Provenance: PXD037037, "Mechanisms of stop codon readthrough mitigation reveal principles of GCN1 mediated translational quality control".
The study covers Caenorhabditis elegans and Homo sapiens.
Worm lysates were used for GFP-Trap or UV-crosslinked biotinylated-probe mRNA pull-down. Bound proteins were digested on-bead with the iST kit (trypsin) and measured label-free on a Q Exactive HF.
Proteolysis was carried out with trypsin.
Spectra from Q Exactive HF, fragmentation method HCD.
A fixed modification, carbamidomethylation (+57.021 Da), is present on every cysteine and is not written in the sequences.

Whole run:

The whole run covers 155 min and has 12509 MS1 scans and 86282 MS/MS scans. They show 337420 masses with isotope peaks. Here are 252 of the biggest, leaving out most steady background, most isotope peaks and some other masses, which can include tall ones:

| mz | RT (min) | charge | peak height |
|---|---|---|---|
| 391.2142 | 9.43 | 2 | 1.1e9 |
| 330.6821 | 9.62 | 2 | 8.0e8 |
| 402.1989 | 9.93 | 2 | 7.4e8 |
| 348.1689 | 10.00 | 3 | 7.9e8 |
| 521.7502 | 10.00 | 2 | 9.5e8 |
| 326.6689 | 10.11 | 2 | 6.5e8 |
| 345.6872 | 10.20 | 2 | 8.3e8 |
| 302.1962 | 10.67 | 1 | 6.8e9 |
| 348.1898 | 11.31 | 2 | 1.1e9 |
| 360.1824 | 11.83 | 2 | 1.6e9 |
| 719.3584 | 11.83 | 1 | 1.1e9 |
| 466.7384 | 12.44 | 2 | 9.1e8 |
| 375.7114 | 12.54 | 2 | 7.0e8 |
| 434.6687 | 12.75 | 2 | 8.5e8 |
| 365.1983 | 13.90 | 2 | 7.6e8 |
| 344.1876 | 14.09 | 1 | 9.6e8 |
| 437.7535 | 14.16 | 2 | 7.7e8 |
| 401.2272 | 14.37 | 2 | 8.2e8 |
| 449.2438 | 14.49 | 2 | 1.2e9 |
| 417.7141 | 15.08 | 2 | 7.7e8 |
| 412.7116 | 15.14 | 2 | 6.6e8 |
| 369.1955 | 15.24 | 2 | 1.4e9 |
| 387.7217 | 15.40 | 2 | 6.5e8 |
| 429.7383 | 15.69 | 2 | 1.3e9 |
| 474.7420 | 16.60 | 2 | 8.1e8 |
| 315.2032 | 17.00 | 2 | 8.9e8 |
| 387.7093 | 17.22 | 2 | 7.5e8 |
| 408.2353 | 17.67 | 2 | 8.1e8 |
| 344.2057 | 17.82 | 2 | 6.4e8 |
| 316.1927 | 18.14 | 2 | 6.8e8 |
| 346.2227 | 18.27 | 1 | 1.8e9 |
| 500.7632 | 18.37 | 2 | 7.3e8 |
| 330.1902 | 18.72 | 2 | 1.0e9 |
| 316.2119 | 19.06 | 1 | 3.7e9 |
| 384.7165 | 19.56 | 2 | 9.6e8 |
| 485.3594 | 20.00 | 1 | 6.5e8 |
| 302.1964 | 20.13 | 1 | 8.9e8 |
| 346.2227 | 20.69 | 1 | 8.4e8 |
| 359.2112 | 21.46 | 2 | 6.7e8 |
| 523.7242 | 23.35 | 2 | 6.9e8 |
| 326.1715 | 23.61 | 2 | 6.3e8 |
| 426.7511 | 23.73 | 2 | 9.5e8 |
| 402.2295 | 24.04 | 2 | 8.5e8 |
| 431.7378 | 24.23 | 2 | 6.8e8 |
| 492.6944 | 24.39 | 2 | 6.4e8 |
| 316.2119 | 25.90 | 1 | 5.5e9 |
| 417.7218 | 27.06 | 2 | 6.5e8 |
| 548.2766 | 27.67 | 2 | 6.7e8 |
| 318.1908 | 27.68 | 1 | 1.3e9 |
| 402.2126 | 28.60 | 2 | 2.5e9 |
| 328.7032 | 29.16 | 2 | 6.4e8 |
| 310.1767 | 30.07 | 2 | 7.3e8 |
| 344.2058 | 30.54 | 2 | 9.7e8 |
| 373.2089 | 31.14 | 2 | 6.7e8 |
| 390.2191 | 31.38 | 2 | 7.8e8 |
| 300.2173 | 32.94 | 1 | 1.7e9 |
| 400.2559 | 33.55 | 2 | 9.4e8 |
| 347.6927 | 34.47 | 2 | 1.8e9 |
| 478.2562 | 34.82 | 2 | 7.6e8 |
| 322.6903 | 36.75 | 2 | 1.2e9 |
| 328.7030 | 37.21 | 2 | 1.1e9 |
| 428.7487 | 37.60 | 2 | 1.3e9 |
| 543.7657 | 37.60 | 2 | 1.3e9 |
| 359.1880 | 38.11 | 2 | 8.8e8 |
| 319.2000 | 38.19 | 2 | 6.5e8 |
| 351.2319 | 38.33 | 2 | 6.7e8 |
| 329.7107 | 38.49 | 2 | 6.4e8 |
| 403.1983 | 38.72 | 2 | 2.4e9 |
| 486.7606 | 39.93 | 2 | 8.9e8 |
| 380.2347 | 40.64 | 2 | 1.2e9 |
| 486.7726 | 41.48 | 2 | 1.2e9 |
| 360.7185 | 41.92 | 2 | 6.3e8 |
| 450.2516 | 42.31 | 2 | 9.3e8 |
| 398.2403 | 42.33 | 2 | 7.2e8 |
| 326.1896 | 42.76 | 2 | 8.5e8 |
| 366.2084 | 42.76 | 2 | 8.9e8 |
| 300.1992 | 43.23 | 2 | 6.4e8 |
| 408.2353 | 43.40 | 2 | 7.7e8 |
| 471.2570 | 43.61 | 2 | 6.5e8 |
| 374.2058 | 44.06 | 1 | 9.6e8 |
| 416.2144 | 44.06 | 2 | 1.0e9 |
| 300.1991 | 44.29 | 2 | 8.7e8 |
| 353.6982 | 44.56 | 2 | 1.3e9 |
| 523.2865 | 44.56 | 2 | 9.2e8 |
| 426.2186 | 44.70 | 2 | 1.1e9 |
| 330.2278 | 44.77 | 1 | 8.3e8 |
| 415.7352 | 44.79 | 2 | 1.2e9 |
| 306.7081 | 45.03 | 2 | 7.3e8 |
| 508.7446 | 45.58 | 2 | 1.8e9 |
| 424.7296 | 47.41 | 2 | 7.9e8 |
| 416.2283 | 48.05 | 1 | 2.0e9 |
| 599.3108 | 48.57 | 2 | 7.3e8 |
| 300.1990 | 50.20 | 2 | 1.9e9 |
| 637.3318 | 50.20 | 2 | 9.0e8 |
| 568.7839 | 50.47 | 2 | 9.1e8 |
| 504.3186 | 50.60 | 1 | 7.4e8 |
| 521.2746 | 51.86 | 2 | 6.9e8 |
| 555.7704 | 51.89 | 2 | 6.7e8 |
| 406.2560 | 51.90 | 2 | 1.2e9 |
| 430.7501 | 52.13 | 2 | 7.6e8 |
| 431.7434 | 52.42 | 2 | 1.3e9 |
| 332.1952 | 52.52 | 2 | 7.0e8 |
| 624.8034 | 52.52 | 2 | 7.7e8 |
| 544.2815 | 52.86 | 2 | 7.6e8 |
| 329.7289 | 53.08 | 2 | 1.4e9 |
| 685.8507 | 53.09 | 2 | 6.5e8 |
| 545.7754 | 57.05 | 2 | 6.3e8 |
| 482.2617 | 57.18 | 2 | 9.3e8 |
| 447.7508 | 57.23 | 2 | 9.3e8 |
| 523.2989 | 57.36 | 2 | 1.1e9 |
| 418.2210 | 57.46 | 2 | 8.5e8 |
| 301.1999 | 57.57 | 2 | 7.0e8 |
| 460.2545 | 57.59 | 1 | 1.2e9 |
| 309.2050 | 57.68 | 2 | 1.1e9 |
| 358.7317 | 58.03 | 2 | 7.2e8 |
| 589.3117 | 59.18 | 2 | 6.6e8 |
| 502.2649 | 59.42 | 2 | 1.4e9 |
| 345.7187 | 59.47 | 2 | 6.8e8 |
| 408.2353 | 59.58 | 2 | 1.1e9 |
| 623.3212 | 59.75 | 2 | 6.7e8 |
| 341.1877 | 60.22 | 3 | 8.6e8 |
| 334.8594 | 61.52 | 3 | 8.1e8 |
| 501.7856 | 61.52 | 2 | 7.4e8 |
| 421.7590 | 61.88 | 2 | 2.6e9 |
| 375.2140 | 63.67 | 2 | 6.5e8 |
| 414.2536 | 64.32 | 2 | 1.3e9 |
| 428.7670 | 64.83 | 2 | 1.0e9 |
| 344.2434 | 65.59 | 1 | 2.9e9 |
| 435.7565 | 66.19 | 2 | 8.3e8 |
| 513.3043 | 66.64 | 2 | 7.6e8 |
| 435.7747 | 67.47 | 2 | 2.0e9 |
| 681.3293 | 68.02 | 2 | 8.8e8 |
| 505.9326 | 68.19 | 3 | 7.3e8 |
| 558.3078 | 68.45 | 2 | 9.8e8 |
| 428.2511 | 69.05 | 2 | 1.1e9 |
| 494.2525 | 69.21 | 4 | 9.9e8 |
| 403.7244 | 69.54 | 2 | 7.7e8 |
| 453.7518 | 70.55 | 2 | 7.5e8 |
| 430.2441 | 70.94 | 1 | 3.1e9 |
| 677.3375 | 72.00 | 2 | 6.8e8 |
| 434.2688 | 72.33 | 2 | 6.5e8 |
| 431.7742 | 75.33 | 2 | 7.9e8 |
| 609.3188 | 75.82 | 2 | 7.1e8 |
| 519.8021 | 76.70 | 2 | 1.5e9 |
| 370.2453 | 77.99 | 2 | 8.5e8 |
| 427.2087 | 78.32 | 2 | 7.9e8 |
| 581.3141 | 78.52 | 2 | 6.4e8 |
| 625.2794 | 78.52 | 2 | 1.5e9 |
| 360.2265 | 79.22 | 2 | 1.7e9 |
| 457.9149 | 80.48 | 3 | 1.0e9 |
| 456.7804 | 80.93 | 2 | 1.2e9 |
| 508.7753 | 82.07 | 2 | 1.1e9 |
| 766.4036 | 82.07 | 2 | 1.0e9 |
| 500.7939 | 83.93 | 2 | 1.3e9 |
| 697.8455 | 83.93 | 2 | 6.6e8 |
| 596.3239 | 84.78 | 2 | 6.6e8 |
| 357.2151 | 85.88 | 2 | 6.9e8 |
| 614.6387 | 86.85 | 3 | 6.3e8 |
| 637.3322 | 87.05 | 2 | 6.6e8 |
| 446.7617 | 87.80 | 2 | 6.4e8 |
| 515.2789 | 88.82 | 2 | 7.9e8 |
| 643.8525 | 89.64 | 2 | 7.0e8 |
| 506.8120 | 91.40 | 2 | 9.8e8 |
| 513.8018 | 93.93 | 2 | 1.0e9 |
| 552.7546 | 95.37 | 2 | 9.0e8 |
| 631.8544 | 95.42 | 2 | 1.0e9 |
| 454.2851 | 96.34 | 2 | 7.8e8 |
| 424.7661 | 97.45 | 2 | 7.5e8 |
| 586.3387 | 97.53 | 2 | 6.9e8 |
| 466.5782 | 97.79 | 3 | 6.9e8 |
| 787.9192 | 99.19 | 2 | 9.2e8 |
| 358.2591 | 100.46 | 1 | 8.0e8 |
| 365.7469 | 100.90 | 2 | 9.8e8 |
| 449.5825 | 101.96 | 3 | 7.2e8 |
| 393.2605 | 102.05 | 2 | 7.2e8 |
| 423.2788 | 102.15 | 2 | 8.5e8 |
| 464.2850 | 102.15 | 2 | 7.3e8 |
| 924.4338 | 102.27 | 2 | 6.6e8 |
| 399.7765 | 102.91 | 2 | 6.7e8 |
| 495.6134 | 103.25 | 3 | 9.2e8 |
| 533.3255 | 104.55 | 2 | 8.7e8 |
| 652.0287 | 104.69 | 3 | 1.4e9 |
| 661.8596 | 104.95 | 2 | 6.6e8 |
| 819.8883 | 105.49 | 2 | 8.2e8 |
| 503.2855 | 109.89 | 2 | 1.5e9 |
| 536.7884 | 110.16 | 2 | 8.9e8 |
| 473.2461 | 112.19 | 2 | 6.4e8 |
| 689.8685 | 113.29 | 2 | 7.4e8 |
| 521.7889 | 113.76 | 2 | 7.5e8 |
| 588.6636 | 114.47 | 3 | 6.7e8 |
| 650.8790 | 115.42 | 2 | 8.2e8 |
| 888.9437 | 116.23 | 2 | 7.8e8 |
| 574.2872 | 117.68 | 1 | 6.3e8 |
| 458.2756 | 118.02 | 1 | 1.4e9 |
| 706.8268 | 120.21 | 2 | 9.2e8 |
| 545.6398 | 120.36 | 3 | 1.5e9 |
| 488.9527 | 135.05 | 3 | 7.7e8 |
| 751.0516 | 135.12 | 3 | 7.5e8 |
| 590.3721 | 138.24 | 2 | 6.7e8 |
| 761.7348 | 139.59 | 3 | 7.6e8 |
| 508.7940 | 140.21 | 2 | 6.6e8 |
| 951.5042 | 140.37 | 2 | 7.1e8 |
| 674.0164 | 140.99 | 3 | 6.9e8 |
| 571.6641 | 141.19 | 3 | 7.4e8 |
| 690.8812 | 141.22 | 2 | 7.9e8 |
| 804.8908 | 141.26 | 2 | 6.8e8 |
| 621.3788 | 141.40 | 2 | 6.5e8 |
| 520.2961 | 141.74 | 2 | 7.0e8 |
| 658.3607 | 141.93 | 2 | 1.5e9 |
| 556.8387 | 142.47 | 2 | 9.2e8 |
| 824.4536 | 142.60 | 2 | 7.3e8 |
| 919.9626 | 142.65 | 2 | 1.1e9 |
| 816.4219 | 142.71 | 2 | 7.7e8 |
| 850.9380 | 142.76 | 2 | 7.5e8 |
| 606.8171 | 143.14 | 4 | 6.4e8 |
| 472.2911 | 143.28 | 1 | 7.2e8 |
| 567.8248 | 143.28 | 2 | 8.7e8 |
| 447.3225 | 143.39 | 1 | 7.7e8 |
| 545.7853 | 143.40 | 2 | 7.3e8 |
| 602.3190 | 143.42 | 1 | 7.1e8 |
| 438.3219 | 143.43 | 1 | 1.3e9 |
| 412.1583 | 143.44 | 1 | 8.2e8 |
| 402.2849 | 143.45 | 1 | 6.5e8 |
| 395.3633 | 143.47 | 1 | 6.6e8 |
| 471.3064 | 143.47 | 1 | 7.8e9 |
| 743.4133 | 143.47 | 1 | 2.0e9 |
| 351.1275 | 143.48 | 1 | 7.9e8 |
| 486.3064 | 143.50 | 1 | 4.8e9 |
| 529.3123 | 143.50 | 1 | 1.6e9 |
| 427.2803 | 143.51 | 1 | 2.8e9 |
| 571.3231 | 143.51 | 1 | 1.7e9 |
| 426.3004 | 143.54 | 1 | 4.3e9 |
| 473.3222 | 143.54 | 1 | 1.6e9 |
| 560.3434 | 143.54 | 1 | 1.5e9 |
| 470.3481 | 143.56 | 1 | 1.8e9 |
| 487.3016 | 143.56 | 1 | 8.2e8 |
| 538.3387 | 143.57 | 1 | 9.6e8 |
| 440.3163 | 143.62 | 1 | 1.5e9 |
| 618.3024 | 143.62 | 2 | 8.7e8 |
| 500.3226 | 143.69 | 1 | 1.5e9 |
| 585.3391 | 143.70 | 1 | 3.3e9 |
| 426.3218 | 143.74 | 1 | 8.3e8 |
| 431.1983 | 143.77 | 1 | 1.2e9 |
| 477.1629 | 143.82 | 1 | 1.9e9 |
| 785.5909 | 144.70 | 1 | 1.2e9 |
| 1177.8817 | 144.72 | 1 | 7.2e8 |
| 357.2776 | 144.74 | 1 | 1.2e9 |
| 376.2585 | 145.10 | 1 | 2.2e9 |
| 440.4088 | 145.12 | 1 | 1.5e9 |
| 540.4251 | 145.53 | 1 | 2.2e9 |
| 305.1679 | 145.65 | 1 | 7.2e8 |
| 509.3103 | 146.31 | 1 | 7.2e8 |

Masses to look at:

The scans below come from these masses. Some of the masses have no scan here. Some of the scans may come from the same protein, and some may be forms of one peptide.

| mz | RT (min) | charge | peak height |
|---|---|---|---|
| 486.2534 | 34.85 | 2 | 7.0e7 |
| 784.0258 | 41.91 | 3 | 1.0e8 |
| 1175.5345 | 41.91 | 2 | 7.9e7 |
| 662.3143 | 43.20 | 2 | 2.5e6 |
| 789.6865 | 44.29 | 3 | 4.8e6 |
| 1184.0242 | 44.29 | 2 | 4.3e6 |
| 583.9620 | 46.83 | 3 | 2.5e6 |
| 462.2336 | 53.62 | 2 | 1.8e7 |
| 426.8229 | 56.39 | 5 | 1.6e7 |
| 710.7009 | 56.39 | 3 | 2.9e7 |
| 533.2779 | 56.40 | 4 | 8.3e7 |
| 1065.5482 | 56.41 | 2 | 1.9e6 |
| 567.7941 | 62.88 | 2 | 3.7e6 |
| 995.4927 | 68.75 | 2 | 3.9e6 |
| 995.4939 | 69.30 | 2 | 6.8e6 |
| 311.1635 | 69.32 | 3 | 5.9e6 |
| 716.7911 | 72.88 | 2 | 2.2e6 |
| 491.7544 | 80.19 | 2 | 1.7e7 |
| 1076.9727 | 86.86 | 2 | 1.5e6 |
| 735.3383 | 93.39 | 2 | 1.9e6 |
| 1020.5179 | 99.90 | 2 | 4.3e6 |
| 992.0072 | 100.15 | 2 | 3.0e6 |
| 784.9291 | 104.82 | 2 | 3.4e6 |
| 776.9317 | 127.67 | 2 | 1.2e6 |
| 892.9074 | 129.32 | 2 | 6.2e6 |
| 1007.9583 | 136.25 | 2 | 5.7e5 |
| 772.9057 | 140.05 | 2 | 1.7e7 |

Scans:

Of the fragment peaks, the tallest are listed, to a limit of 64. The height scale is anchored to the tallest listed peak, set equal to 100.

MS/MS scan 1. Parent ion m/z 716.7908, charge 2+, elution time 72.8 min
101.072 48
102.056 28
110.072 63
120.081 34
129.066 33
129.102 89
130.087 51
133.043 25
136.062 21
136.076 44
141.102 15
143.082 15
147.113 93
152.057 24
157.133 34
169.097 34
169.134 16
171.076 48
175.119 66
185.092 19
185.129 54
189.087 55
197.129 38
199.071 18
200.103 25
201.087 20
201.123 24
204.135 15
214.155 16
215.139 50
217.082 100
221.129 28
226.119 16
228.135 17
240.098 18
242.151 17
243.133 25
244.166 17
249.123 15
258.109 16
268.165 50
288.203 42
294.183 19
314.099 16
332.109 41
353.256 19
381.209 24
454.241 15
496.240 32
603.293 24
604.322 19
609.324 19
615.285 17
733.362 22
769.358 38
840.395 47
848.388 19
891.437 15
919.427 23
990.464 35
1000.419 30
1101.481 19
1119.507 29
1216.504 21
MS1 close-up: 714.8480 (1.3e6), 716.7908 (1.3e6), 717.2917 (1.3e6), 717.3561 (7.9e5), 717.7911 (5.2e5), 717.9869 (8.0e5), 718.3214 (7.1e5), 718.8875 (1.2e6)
Interpretation: TDDTCACLDSFK
Confidence: near certain
Lower-ranked matches: none
Protein: EGF-like domain-containing protein (kola-2, Q21850)
Annotation:
- 120.081: F immonium
- 129.102: y1-18
- 130.087: y1-17
- 133.043: C(cam) immonium
- 147.113: y1
- 189.087: a2
- 199.071: b2-18
- 217.082: b2
- 294.183: y2
- 314.099: b3-18
- 332.109: b3
- 381.209: y3
- 496.240: y4
- 609.324: y5
- 769.358: y6
- 840.395: y7
- 1000.419: y8
- 1101.481: y9
- 1216.504: y10

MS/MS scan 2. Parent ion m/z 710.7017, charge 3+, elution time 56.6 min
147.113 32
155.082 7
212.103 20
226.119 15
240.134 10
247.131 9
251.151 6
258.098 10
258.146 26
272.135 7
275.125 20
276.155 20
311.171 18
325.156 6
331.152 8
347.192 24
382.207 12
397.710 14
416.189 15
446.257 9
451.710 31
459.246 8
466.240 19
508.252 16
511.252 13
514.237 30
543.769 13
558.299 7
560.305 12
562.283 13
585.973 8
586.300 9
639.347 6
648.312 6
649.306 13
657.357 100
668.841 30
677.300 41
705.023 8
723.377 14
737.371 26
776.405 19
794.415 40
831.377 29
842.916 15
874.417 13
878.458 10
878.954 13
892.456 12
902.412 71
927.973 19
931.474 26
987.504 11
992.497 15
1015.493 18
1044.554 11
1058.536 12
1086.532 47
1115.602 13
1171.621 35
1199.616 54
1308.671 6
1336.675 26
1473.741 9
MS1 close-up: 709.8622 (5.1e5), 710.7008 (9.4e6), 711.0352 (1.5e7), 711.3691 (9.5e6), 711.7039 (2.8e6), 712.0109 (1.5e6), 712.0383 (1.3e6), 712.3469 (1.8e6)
Interpretation: RDQNYPGAIAIHHPNVAEK
Confidence: near certain
Lower-ranked matches: none
Protein: Protease 1 (P15636, Achromobacter lyticus), a common contaminant
Annotation:
- 147.113: y1
- 155.082: int. PG
- 212.103: int. PN
- 226.119: int. PGA
- 247.131: int. HH-28
- 251.151: int. IH
- 258.146: y2-18
- 272.135: b2
- 275.125: int. HH
- 276.155: y2
- 311.171: int. PNV
- 347.192: y3
- 382.207: int. PNVA
- 397.710: y7^2+
- 416.189: b7^2+
- 446.257: y4
- 451.710: b8^2+
- 459.246: int. AIHH
- 466.240: y8^2+
- 508.252: b9^2+
- 511.252: int. PNVAE
- 514.237: b4
- 543.769: b10^2+
- 558.299: y10^2+
- 560.305: y5
- 639.347: y6-18
- 649.306: a5
- 657.357: y6
- 668.841: b12^2+
- 677.300: b5
- 705.023: parent-17^3+
- 737.371: b13^2+
- 776.405: y7-18
- 794.415: y7
- 831.377: b7
- 842.916: b15^2+
- 874.417: a8
- 892.456: b16^2+
- 902.412: b8
- 927.973: b17^2+
- 931.474: y8
- 987.504: y18^2+
- 992.497: b18^2+
- 1015.493: b9
- 1044.554: y9
- 1058.536: a10
- 1086.532: b10
- 1115.602: y10
- 1171.621: a11
- 1199.616: b11
- 1336.675: b12
- 1473.741: b13

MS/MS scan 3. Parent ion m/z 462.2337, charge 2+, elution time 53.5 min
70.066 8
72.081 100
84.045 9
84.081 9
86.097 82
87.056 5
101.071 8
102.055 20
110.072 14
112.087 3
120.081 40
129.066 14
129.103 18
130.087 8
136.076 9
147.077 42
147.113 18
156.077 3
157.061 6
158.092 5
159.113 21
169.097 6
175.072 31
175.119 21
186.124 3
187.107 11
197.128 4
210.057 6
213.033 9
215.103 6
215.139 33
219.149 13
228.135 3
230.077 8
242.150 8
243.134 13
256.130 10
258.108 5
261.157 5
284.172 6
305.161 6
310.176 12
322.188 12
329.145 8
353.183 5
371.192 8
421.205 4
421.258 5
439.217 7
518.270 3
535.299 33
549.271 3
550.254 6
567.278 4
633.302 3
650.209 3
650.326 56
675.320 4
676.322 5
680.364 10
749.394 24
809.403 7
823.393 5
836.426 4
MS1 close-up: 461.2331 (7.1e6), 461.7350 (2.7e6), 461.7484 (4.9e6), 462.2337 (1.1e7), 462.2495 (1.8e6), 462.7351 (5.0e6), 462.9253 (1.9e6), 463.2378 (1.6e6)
Interpretation: SSVDNVFR
Confidence: near certain
Lower-ranked matches: none
Protein: EGF-like domain-containing protein (kola-2, Q21850)
Annotation:
- 72.081: V immonium
- 87.056: N immonium
- 112.087: R-17 immonium
- 120.081: F immonium
- 147.077: a2
- 157.061: b2-18
- 158.092: y1-17
- 159.113: int. SV-28
- 169.097: int. SV-18
- 175.072: b2
- 175.119: y1
- 187.107: int. SV
- 215.103: int. VD
- 230.077: int. DN
- 256.130: b3-18
- 305.161: y2-17
- 322.188: y2
- 329.145: int. VDN
- 421.258: y3
- 518.270: y4-17
- 535.299: y4
- 633.302: y5-17
- 650.326: y5
- 749.394: y6
- 836.426: y7

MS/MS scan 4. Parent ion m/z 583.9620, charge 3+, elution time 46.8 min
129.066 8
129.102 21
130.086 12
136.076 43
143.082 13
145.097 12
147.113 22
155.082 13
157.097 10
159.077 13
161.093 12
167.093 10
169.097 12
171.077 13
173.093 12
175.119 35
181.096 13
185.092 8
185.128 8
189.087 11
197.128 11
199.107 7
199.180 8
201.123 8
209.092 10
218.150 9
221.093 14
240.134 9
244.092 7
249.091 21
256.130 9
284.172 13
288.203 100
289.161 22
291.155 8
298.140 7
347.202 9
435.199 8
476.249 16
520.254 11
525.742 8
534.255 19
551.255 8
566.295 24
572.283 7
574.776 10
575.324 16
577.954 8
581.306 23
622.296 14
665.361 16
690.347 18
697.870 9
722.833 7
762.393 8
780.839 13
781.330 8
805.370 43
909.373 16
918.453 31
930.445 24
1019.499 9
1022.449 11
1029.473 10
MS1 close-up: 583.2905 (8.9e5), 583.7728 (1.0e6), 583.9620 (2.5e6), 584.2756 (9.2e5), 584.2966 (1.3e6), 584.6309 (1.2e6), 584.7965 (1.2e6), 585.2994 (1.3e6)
Interpretation: EPEQRPPNHVYDLR
Confidence: very likely
Lower-ranked matches: none
Protein: Putative NipSnap protein K02D10.1 (K02D10.1, P34492)
Annotation:
- 136.076: Y immonium
- 175.119: y1
- 199.107: a2
- 209.092: b2-18
- 288.203: y2
- 534.255: b9-18^2+
- 566.295: y4
- 577.954: parent-18^3+
- 622.296: b5-18
- 665.361: y5
- 697.870: y11^2+
- 722.833: b12-18^2+
- 762.393: y12^2+
- 930.445: b8-18

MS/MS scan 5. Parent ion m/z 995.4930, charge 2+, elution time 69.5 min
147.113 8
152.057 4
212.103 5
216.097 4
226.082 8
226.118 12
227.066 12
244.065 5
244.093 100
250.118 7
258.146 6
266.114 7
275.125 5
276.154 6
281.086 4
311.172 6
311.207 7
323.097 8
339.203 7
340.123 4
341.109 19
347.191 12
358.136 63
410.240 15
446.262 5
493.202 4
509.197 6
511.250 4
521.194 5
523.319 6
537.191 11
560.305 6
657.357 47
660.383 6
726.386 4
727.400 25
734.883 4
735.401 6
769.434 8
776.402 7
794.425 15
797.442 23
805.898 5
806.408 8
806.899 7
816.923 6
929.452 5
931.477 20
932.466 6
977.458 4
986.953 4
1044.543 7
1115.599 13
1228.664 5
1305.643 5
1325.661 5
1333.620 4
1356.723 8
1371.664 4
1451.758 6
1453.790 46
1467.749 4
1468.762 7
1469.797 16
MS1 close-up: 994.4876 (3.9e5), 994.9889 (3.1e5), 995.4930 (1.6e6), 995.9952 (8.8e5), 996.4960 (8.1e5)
Interpretation: DQNYP[+15.9949]GAIAIHHPNVAEK
Confidence: toss-up
Lower-ranked matches: none
Protein: Protease 1 (P15636, Achromobacter lyticus), a common contaminant, if the peptide is right
Annotation:
- 147.113: y1
- 212.103: int. PN
- 216.097: a2
- 226.082: b2-18
- 227.066: b2-17
- 244.093: b2
- 258.146: y2-18
- 275.125: int. HH
- 276.154: y2
- 311.172: int. PNV
- 340.123: b3-18
- 341.109: b3-17
- 347.191: y3
- 358.136: b3
- 446.262: y4
- 493.202: a4
- 511.250: int. PNVAE
- 521.194: b4
- 560.305: y5
- 657.357: y6
- 726.386: y14-18^2+
- 735.401: y14^2+
- 776.402: y7-18
- 794.425: y7
- 816.923: y15^2+
- 929.452: y17-17^2+
- 931.477: y8
- 1044.543: y9
- 1115.599: y10
- 1228.664: y11
- 1333.620: b12
- 1356.723: y13
- 1451.758: y14-18
- 1469.797: y14

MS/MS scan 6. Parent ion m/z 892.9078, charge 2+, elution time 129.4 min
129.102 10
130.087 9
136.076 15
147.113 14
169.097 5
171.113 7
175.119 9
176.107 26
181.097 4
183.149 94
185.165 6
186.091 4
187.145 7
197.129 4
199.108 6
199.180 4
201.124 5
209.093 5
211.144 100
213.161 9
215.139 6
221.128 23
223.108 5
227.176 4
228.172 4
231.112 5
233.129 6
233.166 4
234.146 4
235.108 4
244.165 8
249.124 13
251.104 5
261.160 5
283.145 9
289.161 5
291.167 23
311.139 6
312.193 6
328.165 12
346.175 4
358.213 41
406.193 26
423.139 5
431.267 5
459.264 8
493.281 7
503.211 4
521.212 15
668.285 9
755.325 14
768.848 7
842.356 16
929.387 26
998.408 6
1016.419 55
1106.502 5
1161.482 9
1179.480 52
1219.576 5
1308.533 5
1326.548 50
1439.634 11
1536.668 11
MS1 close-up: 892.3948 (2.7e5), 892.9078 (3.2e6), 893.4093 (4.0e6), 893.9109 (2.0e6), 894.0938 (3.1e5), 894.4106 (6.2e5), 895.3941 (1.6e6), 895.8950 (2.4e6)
Interpretation: FTPLFYSSSSFDDGSK
Confidence: near certain
Lower-ranked matches: none
Protein: EGF-like domain-containing protein (kola-2, Q21850)
Annotation:
- 129.102: y1-18
- 130.087: y1-17
- 136.076: Y immonium
- 147.113: y1
- 171.113: int. TP-28
- 181.097: int. TP-18
- 183.149: int. PL-28
- 199.108: int. TP
- 211.144: int. PL
- 221.128: a2
- 223.108: int. YS-28
- 231.112: b2-18
- 233.166: int. LF-28
- 234.146: y2
- 235.108: int. SF
- 249.124: b2
- 251.104: int. YS
- 261.160: int. LF
- 283.145: int. FY-28
- 291.167: y3
- 311.139: int. FY
- 312.193: int. TPL
- 328.165: b3-18
- 346.175: b3
- 358.213: int. PLF
- 406.193: y4
- 431.267: a4
- 459.264: b4
- 503.211: y5-18
- 668.285: y6
- 755.325: y7
- 768.848: y14^2+
- 842.356: y8
- 929.387: y9
- 998.408: y10-18
- 1016.419: y10
- 1161.482: y11-18
- 1179.480: y11
- 1308.533: y12-18
- 1326.548: y12
- 1439.634: y13

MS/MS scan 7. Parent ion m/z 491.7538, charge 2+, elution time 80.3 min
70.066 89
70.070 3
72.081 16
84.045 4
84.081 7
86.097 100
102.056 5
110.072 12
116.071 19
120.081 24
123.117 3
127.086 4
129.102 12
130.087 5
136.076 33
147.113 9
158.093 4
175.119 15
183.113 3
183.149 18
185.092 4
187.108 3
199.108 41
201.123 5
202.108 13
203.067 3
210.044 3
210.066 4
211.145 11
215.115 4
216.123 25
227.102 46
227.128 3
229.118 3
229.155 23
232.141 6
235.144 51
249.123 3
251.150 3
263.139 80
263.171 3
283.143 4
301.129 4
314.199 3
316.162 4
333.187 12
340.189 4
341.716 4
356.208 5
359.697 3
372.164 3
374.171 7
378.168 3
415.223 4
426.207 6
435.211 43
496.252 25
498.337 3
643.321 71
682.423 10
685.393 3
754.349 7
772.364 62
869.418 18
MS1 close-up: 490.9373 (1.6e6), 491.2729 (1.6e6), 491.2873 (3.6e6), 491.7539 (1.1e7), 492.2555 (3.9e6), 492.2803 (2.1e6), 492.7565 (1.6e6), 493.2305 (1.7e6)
Interpretation: LPEFYTGR
Confidence: near certain
Lower-ranked matches: none
Protein: EGF-like domain-containing protein (kola-2, Q21850)
Annotation:
- 70.066: P immonium
- 84.045: E-18 immonium
- 86.097: L/I immonium
- 102.056: E immonium
- 120.081: F immonium
- 136.076: Y immonium
- 158.093: y1-17
- 175.119: y1
- 183.149: a2
- 199.108: int. PE-28
- 211.145: b2
- 215.115: y2-17
- 227.102: int. PE
- 232.141: y2
- 316.162: y3-17
- 333.187: y3
- 340.189: b3
- 374.171: int. PEF
- 378.168: y6-17^2+
- 426.207: y7-18^2+
- 435.211: y7^2+
- 496.252: y4
- 643.321: y5
- 754.349: y6-18
- 772.364: y6
- 869.418: y7

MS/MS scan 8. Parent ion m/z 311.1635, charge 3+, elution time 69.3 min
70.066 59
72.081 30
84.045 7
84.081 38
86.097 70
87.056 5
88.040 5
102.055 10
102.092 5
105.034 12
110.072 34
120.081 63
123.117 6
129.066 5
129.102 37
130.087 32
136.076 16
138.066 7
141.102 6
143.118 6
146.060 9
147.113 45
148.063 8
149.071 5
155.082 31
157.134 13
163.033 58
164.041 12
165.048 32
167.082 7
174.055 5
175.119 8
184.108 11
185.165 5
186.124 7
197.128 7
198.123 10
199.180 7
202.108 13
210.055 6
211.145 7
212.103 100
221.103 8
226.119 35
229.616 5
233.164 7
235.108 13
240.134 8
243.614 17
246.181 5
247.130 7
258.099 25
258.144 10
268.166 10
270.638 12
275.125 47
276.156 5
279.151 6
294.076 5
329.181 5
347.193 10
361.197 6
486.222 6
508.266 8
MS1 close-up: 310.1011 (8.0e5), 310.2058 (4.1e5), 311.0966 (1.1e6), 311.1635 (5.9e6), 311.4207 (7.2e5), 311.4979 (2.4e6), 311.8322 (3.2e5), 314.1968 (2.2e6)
Relative to scan 2, this peptide measures about 1198.61 Da lighter. Recurring here: scan 2's y1, y2 and y3. Shifted by that mass, divided by the ion's charge: scan 2's b13 to 275.125 (b2 here), b13^2+ to 138.066 (b2^2+ here), b15^2+ to 243.614 (b4^2+ here).
Interpretation: HHPNVAEK
Confidence: near certain
Lower-ranked matches: none
Protein: Protease 1 (P15636, Achromobacter lyticus), a common contaminant
Annotation:
- 70.066: P immonium
- 72.081: V immonium
- 84.045: E-18 immonium
- 84.081: K-17 immonium
- 87.056: N immonium
- 102.055: E immonium
- 110.072: H immonium
- 129.102: y1-18
- 130.087: y1-17
- 138.066: b2^2+
- 147.113: y1
- 243.614: b4^2+
- 247.130: a2
- 258.144: y2-18
- 275.125: b2
- 276.156: y2
- 329.181: y6^2+
- 347.193: y3
- 486.222: b4

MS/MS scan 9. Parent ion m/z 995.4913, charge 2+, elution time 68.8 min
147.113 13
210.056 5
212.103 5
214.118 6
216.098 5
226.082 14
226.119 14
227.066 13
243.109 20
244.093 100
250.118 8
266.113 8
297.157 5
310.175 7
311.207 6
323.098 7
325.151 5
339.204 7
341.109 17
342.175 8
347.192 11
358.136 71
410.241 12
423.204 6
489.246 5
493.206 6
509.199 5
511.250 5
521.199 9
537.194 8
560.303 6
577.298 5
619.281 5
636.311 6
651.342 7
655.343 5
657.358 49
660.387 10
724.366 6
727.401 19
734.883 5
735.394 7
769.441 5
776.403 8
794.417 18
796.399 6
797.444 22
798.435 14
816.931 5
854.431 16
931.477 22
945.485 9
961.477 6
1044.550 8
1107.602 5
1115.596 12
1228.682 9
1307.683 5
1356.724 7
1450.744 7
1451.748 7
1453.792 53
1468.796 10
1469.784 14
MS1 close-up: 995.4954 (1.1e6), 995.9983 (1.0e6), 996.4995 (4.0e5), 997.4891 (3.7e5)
Relative to scan 2, the neutral mass is about 140.12 Da lighter. Recurring here: scan 2's y1, y3, y5, y6, y7, y8, y9 and y10.
Interpretation: DQNYP[+15.9949]GAIAIHHPNVAEK
Confidence: toss-up
Lower-ranked matches: none
Protein: Protease 1 (P15636, Achromobacter lyticus), a common contaminant, if the peptide is right
Annotation:
- 147.113: y1
- 212.103: int. PN
- 214.118: int. NV
- 216.098: a2
- 226.082: b2-18
- 227.066: b2-17
- 243.109: int. QN
- 244.093: b2
- 341.109: b3-17
- 347.192: y3
- 358.136: b3
- 493.206: a4
- 511.250: int. PNVAE
- 521.199: b4
- 560.303: y5
- 657.358: y6
- 735.394: y14^2+
- 776.403: y7-18
- 794.417: y7
- 816.931: y15^2+
- 931.477: y8
- 1044.550: y9
- 1115.596: y10
- 1228.682: y11
- 1356.724: y13
- 1469.784: y14

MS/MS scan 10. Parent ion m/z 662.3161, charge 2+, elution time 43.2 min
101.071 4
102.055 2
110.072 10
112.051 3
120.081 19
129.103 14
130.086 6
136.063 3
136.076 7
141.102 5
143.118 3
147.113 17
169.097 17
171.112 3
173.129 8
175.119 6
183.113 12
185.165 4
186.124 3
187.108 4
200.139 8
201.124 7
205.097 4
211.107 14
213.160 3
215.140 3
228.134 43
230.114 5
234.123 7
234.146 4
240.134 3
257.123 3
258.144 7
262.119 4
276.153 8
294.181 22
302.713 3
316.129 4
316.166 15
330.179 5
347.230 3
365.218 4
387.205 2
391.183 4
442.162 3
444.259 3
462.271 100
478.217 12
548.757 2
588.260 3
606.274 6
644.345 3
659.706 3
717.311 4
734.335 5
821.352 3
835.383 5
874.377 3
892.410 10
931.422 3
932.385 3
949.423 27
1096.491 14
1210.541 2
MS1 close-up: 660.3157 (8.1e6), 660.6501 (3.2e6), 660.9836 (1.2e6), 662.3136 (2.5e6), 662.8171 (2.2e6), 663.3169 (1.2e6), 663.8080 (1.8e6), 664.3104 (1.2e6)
Interpretation: LNFGGTQQSDEK
Confidence: near certain
Lower-ranked matches: none
Protein: WDHD1/CFT4 second beta-propeller domain-containing protein (ctf-4, Q19520)
Annotation:
- 101.071: Q immonium
- 102.055: E immonium
- 120.081: F immonium
- 129.103: y1-18
- 130.086: y1-17
- 147.113: y1
- 200.139: a2
- 205.097: int. FG
- 211.107: b2-17
- 228.134: b2
- 230.114: int. TQ
- 234.123: int. NF-28
- 257.123: int. QQ
- 258.144: y2-18
- 262.119: int. NF
- 276.153: y2
- 391.183: y3
- 478.217: y4
- 548.757: y10^2+
- 588.260: y5-18
- 606.274: y5
- 717.311: y6-17
- 734.335: y6
- 835.383: y7
- 892.410: y8
- 931.422: y9-18
- 932.385: y9-17
- 949.423: y9
- 1096.491: y10
- 1210.541: y11

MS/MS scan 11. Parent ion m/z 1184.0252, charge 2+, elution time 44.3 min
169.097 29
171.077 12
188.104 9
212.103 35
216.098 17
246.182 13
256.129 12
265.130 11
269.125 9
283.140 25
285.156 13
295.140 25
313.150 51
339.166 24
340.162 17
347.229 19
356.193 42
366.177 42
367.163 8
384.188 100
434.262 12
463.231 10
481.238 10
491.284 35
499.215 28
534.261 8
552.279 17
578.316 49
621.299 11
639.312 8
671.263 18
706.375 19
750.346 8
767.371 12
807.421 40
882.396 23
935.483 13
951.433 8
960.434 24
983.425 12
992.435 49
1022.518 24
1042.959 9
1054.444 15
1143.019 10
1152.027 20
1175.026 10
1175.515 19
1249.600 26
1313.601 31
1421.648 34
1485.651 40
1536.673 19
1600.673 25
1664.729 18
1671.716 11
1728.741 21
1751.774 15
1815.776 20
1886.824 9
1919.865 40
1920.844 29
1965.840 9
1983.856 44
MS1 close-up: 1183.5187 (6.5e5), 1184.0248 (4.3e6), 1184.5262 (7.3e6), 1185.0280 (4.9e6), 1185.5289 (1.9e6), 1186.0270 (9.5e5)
Interpretation: APNTPASGAN[+0.9840]GDGSM[+15.9949]SQTQSGSTVK
Confidence: near certain
Lower-ranked matches: none
Protein: Protease 1 (P15636, Achromobacter lyticus), a common contaminant
Annotation:
- 169.097: b2
- 188.104: int. NT-28
- 212.103: int. PN
- 216.098: int. NT
- 246.182: y2
- 256.129: int. PAS
- 265.130: b3-18
- 283.140: b3
- 295.140: int. PNT-18
- 313.150: int. PNT
- 347.229: y3
- 356.193: a4
- 366.177: b4-18
- 367.163: b4-17
- 384.188: b4
- 434.262: y4
- 463.231: b5-18
- 481.238: b5
- 491.284: y5
- 499.215: int. PASGAN[+0.9840]
- 534.261: b6-18
- 552.279: b6
- 578.316: y6
- 621.299: b7-18
- 639.312: b7
- 706.375: y7
- 750.346: b9-17
- 767.371: b9
- 807.421: y8
- 882.396: b10
- 935.483: y9
- 960.434: y21-64^2+
- 983.425: y21-18^2+
- 992.435: y21^2+
- 1022.518: y10
- 1042.959: y22^2+
- 1054.444: b12
- 1152.027: parent-64^2+
- 1175.026: parent-18^2+
- 1175.515: parent-17^2+
- 1249.600: y13-64
- 1313.601: y13
- 1421.648: y15-64
- 1485.651: y15
- 1536.673: y16-64
- 1600.673: y16
- 1664.729: y18-64
- 1671.716: y17
- 1728.741: y18
- 1751.774: y19-64
- 1815.776: y19
- 1886.824: y20
- 1919.865: y21-64
- 1965.840: y21-18
- 1983.856: y21

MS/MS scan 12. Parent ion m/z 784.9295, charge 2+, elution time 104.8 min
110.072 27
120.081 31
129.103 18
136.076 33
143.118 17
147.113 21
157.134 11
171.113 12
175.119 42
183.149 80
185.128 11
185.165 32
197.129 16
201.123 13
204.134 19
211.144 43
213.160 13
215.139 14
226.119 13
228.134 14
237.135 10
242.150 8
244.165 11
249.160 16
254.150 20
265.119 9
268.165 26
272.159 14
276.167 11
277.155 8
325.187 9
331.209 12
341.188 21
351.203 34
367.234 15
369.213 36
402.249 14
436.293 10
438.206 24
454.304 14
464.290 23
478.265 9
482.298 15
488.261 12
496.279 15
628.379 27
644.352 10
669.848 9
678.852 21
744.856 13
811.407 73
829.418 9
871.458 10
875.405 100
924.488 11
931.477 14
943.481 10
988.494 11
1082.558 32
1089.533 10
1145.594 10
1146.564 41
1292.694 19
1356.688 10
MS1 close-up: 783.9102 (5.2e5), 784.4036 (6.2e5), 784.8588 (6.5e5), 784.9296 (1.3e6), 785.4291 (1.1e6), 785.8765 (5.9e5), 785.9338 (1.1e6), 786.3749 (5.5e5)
Interpretation: LVPLGTLPM[+15.9949]NDVQR
Confidence: near certain
Lower-ranked matches: none
Protein: 2-amino-3-carboxymuconate-6-semialdehyde decarboxylase (acsd-1, Q8T8B9)
Annotation:
- 175.119: y1
- 185.165: a2
- 213.160: b2
- 254.150: int. LGT-18
- 268.165: int. PLG
- 272.159: int. LGT
- 367.234: int. VPLG
- 369.213: int. PLGT
- 402.249: y3
- 438.206: y7^2+
- 482.298: int. PLGTL
- 669.848: y12-18^2+
- 678.852: y12^2+
- 811.407: y7-64
- 875.405: y7
- 924.488: y8-64
- 988.494: y8
- 1082.558: y10-64
- 1089.533: y9
- 1146.564: y10
- 1292.694: y12-64
- 1356.688: y12

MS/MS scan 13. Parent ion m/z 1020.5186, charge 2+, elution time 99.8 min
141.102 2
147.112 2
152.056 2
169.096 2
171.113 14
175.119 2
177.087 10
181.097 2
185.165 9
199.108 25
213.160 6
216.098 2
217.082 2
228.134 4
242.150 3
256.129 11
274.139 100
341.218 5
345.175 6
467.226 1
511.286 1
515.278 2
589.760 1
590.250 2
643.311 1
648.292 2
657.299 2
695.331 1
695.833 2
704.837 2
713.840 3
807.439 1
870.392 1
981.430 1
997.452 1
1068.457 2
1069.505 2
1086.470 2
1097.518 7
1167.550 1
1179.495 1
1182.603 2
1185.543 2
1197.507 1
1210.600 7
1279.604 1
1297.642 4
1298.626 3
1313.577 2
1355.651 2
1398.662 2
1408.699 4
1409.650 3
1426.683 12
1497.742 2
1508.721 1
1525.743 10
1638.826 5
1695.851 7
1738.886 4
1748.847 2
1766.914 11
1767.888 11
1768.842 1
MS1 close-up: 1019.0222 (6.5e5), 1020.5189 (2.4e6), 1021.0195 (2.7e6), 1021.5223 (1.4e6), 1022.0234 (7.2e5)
Interpretation: IVQSTTNSEHLSEVLGAPTG
Confidence: near certain
Lower-ranked matches: none
Protein: EGF-like domain-containing protein (kola-2, Q21850)
Annotation:
- 141.102: int. AP-28
- 169.096: int. AP
- 171.113: int. LG
- 177.087: y2
- 181.097: int. PT-18
- 185.165: a2
- 199.108: int. PT
- 213.160: b2
- 216.098: int. QS
- 217.082: int. SE
- 228.134: int. VQ
- 242.150: int. LGA
- 256.129: y3-18
- 274.139: y3
- 341.218: b3
- 345.175: y4
- 467.226: int. SEHL
- 511.286: b5-18
- 515.278: y6
- 704.837: b13-18^2+
- 713.840: b13^2+
- 1097.518: b10
- 1182.603: a11
- 1210.600: b11
- 1279.604: b12-18
- 1297.642: b12
- 1409.650: b13-17
- 1426.683: b13
- 1497.742: a14
- 1508.721: b14-17
- 1525.743: b14
- 1638.826: b15
- 1695.851: b16
- 1738.886: a17
- 1766.914: b17

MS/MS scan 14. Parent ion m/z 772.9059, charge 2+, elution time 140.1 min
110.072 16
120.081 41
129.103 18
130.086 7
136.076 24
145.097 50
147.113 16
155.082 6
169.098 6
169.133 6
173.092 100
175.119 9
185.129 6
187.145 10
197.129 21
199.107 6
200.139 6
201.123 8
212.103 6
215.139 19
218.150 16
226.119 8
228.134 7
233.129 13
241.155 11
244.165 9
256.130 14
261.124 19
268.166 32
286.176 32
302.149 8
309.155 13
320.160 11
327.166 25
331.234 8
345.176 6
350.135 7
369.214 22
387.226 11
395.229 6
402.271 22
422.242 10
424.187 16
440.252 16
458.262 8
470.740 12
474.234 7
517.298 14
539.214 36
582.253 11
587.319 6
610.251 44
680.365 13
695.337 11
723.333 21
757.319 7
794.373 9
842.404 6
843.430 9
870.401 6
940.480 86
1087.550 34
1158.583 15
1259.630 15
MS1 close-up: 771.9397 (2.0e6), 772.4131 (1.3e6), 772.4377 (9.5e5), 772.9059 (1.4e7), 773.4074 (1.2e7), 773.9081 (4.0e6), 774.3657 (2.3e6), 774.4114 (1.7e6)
Interpretation: TALTAFPYYDAIAK
Confidence: near certain
Lower-ranked matches: none
Protein: EGF-like domain-containing protein (kola-2, Q21850)
Annotation:
- 120.081: F immonium
- 129.103: y1-18
- 130.086: y1-17
- 136.076: Y immonium
- 145.097: a2
- 147.113: y1
- 155.082: b2-18
- 173.092: b2
- 185.129: int. AL
- 187.145: int. LT-28
- 197.129: int. LT-18
- 200.139: y2-18
- 201.123: y2-17
- 215.139: int. LT
- 218.150: y2
- 233.129: int. PY-28
- 261.124: int. PY
- 268.166: b3-18
- 286.176: b3
- 302.149: int. TAF-18
- 320.160: int. TAF
- 331.234: y3
- 350.135: int. YDA
- 369.214: b4-18
- 387.226: b4
- 402.271: y4
- 424.187: int. PYY
- 440.252: b5-18
- 458.262: b5
- 470.740: y8^2+
- 517.298: y5
- 539.214: int. PYYD
- 587.319: b6-18
- 610.251: int. PYYDA
- 680.365: y6
- 723.333: int. PYYDAI
- 843.430: y7
- 940.480: y8
- 1087.550: y9
- 1158.583: y10
- 1259.630: y11

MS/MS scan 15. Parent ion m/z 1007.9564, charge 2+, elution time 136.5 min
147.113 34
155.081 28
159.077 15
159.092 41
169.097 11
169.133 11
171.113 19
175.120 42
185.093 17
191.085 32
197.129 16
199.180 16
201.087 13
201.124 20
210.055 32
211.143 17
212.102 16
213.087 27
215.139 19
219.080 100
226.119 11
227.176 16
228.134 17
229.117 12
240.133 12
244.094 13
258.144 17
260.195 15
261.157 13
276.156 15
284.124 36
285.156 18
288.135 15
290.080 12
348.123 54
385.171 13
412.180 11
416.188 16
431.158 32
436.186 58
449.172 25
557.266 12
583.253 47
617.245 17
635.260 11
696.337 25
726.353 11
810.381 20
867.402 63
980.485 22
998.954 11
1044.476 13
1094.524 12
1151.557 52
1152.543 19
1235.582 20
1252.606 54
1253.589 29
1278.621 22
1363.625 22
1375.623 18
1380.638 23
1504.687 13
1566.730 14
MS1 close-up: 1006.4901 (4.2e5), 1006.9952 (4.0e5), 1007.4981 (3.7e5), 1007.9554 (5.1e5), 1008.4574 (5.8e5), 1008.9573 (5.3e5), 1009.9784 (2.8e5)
Interpretation: M[+15.9949]AETWQTGNIGNLFCEK
Confidence: near certain
Lower-ranked matches: none
Protein: EGF-like domain-containing protein (kola-2, Q21850)
Annotation:
- 147.113: y1
- 155.081: b2-64
- 159.077: int. TG
- 159.092: W immonium
- 171.113: int. IG
- 191.085: a2
- 201.087: int. AE
- 219.080: b2
- 228.134: int. NI
- 258.144: y2-18
- 276.156: y2
- 284.124: b3-64
- 285.156: int. GNI
- 288.135: int. TW
- 290.080: int. CE
- 348.123: b3
- 385.171: b4-64
- 431.158: b4-18
- 436.186: y3
- 449.172: b4
- 583.253: y4
- 617.245: b5-18
- 635.260: b5
- 696.337: y5
- 810.381: y6
- 867.402: y7
- 980.485: y8
- 998.954: parent-18^2+
- 1094.524: y9
- 1151.557: y10
- 1235.582: y11-17
- 1252.606: y11
- 1363.625: y12-17
- 1380.638: y12
- 1566.730: y13

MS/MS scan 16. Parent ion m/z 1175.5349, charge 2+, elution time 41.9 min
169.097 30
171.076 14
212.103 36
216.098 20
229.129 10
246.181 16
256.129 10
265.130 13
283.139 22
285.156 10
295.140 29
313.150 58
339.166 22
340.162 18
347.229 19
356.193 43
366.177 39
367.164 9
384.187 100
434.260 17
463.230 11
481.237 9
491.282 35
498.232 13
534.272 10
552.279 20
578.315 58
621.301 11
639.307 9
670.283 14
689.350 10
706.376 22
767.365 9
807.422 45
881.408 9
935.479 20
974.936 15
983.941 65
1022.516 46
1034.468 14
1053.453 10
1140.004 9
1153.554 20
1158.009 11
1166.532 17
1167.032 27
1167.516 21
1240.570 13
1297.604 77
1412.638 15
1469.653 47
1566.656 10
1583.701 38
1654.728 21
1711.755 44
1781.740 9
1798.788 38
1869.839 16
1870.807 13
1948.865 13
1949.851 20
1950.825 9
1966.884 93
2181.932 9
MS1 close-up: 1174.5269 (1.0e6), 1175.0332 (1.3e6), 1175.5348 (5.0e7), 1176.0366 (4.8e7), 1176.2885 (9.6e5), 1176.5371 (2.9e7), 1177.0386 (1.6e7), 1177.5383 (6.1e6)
Compared with scan 11, the neutral mass is about 16.98 Da lighter. Shared peaks include scan 11's y3, y4, y5, y6, y7, y8, y9 and y10. Shifted by that mass: that scan's y16 to 1583.701, y17 to 1654.728, y18 to 1711.755, y19 to 1798.788, y20 to 1869.839.
Interpretation: APNTPASGANGDGSMSQTQSGSTVK
Confidence: near certain
Lower-ranked matches: none
Protein: Protease 1 (P15636, Achromobacter lyticus), a common contaminant
Annotation:
- 169.097: b2
- 212.103: int. PN
- 216.098: int. NT
- 246.181: y2
- 256.129: int. PAS
- 265.130: b3-18
- 283.139: b3
- 295.140: int. PNT-18
- 313.150: int. PNT
- 347.229: y3
- 356.193: a4
- 366.177: b4-18
- 367.164: b4-17
- 384.187: b4
- 434.260: y4
- 463.230: b5-18
- 481.237: b5
- 491.282: y5
- 498.232: int. PASGAN
- 534.272: b6-18
- 552.279: b6
- 578.315: y6
- 621.301: b7-18
- 639.307: b7
- 689.350: y7-17
- 706.376: y7
- 767.365: b9
- 807.422: y8
- 881.408: b10
- 935.479: y9
- 974.936: y21-18^2+
- 983.941: y21^2+
- 1022.516: y10
- 1034.468: y22^2+
- 1053.453: b12
- 1140.004: y24^2+
- 1153.554: y11
- 1166.532: parent-18^2+
- 1167.032: parent-17^2+
- 1240.570: y12
- 1297.604: y13
- 1412.638: y14
- 1469.653: y15
- 1566.656: y16-17
- 1583.701: y16
- 1654.728: y17
- 1711.755: y18
- 1781.740: y19-17
- 1798.788: y19
- 1869.839: y20
- 1948.865: y21-18
- 1949.851: y21-17
- 1966.884: y21

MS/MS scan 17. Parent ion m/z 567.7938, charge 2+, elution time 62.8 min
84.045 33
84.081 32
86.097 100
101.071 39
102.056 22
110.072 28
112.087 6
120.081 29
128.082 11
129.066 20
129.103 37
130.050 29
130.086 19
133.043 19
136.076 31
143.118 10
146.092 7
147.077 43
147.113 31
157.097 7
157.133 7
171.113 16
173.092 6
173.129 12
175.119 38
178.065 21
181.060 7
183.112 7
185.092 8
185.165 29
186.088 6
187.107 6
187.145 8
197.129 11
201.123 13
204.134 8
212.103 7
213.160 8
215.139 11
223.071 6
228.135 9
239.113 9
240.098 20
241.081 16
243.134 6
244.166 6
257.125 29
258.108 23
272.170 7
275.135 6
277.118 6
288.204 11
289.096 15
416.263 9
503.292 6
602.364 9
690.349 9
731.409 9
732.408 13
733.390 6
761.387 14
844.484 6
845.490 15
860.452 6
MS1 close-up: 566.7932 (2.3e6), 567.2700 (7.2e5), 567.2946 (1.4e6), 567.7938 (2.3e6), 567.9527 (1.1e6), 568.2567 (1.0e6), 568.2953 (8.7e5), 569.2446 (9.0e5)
Interpretation: not identified
A peptide near this m/z would explain some peaks: CQIEVSQIR (2+, m/z 566.79): y1 175.119, y2 288.204, b2 289.096, y3 416.263, y4 503.292, y5 602.364, y6 731.409, y7 844.484

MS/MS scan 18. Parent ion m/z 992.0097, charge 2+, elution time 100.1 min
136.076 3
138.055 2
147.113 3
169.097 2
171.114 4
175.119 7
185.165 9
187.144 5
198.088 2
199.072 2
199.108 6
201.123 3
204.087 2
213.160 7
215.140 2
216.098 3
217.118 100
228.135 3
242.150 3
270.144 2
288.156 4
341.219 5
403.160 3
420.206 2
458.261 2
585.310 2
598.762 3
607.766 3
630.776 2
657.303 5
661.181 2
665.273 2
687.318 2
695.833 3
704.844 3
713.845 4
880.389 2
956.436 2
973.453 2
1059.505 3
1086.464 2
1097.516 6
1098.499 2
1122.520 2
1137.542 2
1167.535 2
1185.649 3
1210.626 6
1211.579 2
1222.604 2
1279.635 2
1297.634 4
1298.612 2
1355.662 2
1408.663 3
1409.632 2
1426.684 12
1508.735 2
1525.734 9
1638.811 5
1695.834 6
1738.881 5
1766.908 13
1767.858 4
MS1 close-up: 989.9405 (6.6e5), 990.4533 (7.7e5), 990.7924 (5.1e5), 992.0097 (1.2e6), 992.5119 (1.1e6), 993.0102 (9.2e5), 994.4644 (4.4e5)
Relative to scan 13, the neutral mass is about 57.02 Da lighter. Shared peaks include that scan's b11, b12, b13, b13^2+, b14, b15, b16 and b17. Shifted by that mass: that scan's y3 to 217.118 (y2 here), y4 to 288.156 (y3 here), y6 to 458.261 (y5 here).
Interpretation: IVQSTTNSEHLSEVLGAPT
Confidence: near certain
Lower-ranked matches: none
Protein: EGF-like domain-containing protein (kola-2, Q21850)
Annotation:
- 169.097: int. AP
- 171.114: int. LG
- 185.165: a2
- 198.088: int. QS-18
- 199.108: y2-18
- 201.123: int. LS
- 213.160: b2
- 216.098: int. QS
- 217.118: y2
- 228.135: int. VQ
- 242.150: int. LGA
- 270.144: y3-18
- 288.156: y3
- 341.219: b3
- 458.261: y5
- 704.844: b13-18^2+
- 713.845: b13^2+
- 1097.516: b10
- 1210.626: b11
- 1279.635: b12-18
- 1297.634: b12
- 1408.663: b13-18
- 1409.632: b13-17
- 1426.684: b13
- 1508.735: b14-17
- 1525.734: b14
- 1638.811: b15
- 1695.834: b16
- 1766.908: b17

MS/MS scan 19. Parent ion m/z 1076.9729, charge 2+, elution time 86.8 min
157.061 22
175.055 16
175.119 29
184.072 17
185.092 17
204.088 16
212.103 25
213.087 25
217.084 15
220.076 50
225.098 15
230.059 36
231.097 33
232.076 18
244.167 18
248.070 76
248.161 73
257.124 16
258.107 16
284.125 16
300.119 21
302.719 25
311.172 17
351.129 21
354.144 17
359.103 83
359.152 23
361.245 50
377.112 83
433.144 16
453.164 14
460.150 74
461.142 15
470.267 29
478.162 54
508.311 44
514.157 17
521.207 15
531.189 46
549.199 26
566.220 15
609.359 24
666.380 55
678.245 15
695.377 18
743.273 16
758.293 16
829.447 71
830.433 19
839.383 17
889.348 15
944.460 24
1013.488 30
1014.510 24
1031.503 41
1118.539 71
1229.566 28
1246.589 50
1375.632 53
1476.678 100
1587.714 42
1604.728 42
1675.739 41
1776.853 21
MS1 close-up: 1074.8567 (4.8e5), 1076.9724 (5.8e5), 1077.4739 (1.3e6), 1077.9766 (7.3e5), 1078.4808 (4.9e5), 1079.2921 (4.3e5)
Interpretation: CSETAQTEQSSDYGTFLTK
Confidence: near certain
Lower-ranked matches: none
Protein: EGF-like domain-containing protein (kola-2, Q21850)
Annotation:
- 213.087: int. ET-18
- 217.084: int. SE
- 220.076: a2
- 230.059: b2-18
- 231.097: int. ET
- 248.070: b2
- 248.161: y2
- 258.107: int. EQ
- 359.103: b3-18
- 361.245: y3
- 377.112: b3
- 453.164: int. SSDY
- 460.150: b4-18
- 478.162: b4
- 508.311: y4
- 531.189: b5-18
- 549.199: b5
- 609.359: y5
- 666.380: y6
- 829.447: y7
- 889.348: b8-18
- 944.460: y8
- 1013.488: y9-18
- 1031.503: y9
- 1118.539: y10
- 1229.566: y11-17
- 1246.589: y11
- 1375.632: y12
- 1476.678: y13
- 1587.714: y14-17
- 1604.728: y14
- 1776.853: y16

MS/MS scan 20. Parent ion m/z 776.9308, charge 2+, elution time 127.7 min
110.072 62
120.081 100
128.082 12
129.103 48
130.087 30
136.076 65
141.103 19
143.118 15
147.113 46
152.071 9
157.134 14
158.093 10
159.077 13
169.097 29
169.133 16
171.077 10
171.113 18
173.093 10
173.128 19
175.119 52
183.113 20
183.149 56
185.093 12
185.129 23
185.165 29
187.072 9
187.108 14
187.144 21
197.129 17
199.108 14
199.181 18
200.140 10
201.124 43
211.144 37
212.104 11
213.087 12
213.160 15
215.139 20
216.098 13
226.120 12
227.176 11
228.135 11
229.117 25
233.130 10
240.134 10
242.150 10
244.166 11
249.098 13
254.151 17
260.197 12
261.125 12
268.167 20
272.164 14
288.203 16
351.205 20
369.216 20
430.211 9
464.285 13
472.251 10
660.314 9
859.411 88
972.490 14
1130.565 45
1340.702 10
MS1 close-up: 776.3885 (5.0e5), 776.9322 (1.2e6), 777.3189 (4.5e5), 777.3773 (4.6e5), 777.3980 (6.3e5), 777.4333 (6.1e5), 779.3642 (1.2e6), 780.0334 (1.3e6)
Relative to scan 12, the neutral mass is about 16.00 Da lighter. The peaks in common include scan 12's b2 and y1. Moved by the same mass, divided by the ion's charge: that scan's y7 to 859.411, y7^2+ to 430.211, y8 to 972.490, y10 to 1130.565, y12 to 1340.702.
Interpretation: LVPLGTLPMNDVQR
Confidence: very likely
Lower-ranked matches: none
Protein: 2-amino-3-carboxymuconate-6-semialdehyde decarboxylase (acsd-1, Q8T8B9)
Annotation:
- 158.093: y1-17
- 175.119: y1
- 185.165: a2
- 213.160: b2
- 430.211: y7^2+
- 859.411: y7
- 972.490: y8
- 1130.565: y10
- 1340.702: y12

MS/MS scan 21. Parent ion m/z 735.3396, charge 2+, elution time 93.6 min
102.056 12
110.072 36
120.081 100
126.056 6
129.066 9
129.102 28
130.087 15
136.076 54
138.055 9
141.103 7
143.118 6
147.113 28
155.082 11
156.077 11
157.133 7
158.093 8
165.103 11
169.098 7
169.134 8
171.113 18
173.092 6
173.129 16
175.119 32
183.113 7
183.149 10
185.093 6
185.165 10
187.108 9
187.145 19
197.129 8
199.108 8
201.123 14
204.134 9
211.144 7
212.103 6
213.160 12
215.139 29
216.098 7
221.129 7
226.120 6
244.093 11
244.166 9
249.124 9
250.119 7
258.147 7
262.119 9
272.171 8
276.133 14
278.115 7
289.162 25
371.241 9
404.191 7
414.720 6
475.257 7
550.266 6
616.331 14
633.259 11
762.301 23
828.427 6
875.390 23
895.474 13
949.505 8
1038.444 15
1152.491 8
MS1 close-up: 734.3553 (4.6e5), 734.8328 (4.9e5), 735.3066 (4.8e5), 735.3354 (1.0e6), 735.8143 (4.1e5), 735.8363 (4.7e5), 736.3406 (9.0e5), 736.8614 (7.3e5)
Interpretation: LGFNYIENDDNR
Confidence: near certain
Lower-ranked matches: none
Protein: EGF-like domain-containing protein (kola-2, Q21850)
Annotation:
- 102.056: E immonium
- 120.081: F immonium
- 136.076: Y immonium
- 143.118: a2
- 158.093: y1-17
- 171.113: b2
- 175.119: y1
- 289.162: y2
- 404.191: y3
- 633.259: y5
- 762.301: y6
- 875.390: y7
- 1038.444: y8
- 1152.491: y9

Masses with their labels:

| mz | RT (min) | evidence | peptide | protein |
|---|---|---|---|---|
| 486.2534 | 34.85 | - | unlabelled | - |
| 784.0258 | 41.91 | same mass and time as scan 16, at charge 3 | APNTPASGANGDGSMSQTQSGSTVK | Protease 1 (P15636) of Achromobacter lyticus, a contaminant |
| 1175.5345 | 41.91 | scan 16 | APNTPASGANGDGSMSQTQSGSTVK | Protease 1 (P15636) of Achromobacter lyticus, a contaminant |
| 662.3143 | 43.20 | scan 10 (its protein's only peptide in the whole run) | LNFGGTQQSDEK | ctf-4 (rests on one peptide) |
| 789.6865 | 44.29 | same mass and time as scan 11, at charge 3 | APNTPASGAN[+0.9840]GDGSM[+15.9949]SQTQSGSTVK | Protease 1 (P15636) of Achromobacter lyticus, a contaminant |
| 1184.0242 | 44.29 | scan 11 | APNTPASGAN[+0.9840]GDGSM[+15.9949]SQTQSGSTVK | Protease 1 (P15636) of Achromobacter lyticus, a contaminant |
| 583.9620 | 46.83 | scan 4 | EPEQRPPNHVYDLR | K02D10.1 |
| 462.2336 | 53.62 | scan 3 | SSVDNVFR | kola-2 |
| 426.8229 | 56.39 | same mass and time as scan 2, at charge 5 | RDQNYPGAIAIHHPNVAEK | Protease 1 (P15636) of Achromobacter lyticus, a contaminant |
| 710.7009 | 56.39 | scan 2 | RDQNYPGAIAIHHPNVAEK | Protease 1 (P15636) of Achromobacter lyticus, a contaminant |
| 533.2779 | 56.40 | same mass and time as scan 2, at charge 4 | RDQNYPGAIAIHHPNVAEK | Protease 1 (P15636) of Achromobacter lyticus, a contaminant |
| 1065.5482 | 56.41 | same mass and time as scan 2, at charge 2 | RDQNYPGAIAIHHPNVAEK | Protease 1 (P15636) of Achromobacter lyticus, a contaminant |
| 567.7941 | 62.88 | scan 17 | unlabelled | - |
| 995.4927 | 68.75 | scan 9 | DQNYP[+15.9949]GAIAIHHPNVAEK (uncertain) | Protease 1 (P15636) of Achromobacter lyticus, a contaminant, if the peptide is right |
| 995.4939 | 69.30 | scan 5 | DQNYP[+15.9949]GAIAIHHPNVAEK (only a guess) | Protease 1 (P15636) of Achromobacter lyticus, a contaminant, if the peptide is right |
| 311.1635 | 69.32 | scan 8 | HHPNVAEK | Protease 1 (P15636) of Achromobacter lyticus, a contaminant |
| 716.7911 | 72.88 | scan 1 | TDDTCACLDSFK | kola-2 |
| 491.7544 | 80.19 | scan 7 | LPEFYTGR | kola-2 |
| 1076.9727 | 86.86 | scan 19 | CSETAQTEQSSDYGTFLTK | kola-2 |
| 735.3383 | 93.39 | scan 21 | LGFNYIENDDNR | kola-2 |
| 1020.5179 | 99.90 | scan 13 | IVQSTTNSEHLSEVLGAPTG | kola-2 |
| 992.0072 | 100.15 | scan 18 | IVQSTTNSEHLSEVLGAPT | kola-2 |
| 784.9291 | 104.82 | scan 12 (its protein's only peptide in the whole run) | LVPLGTLPM[+15.9949]NDVQR | acsd-1 (rests on one peptide) |
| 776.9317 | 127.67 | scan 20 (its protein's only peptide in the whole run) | LVPLGTLPMNDVQR | acsd-1 (rests on one peptide) |
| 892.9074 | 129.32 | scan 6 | FTPLFYSSSSFDDGSK | kola-2 |
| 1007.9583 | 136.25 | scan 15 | M[+15.9949]AETWQTGNIGNLFCEK | kola-2 |
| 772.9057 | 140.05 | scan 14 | TALTAFPYYDAIAK | kola-2 |

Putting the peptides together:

- Scans 1, 3, 6, 7, 13, 14, 15, 18, 19 and 21: 10 peptides of EGF-like domain-containing protein (kola-2, Q21850). These scans cover residues 125-141, 552-559, 590-608, 854-869, 981-992, 1058-1077, 1753-1764 and 1769-1790 of its 1943 residues.
- Scans 2, 8, 11 and 16: 3 peptides of Protease 1 (P15636, Achromobacter lyticus), a common contaminant. These scans cover residues 287-311 and 342-360 of its 653 residues. Scans 5 and 9 may belong here too.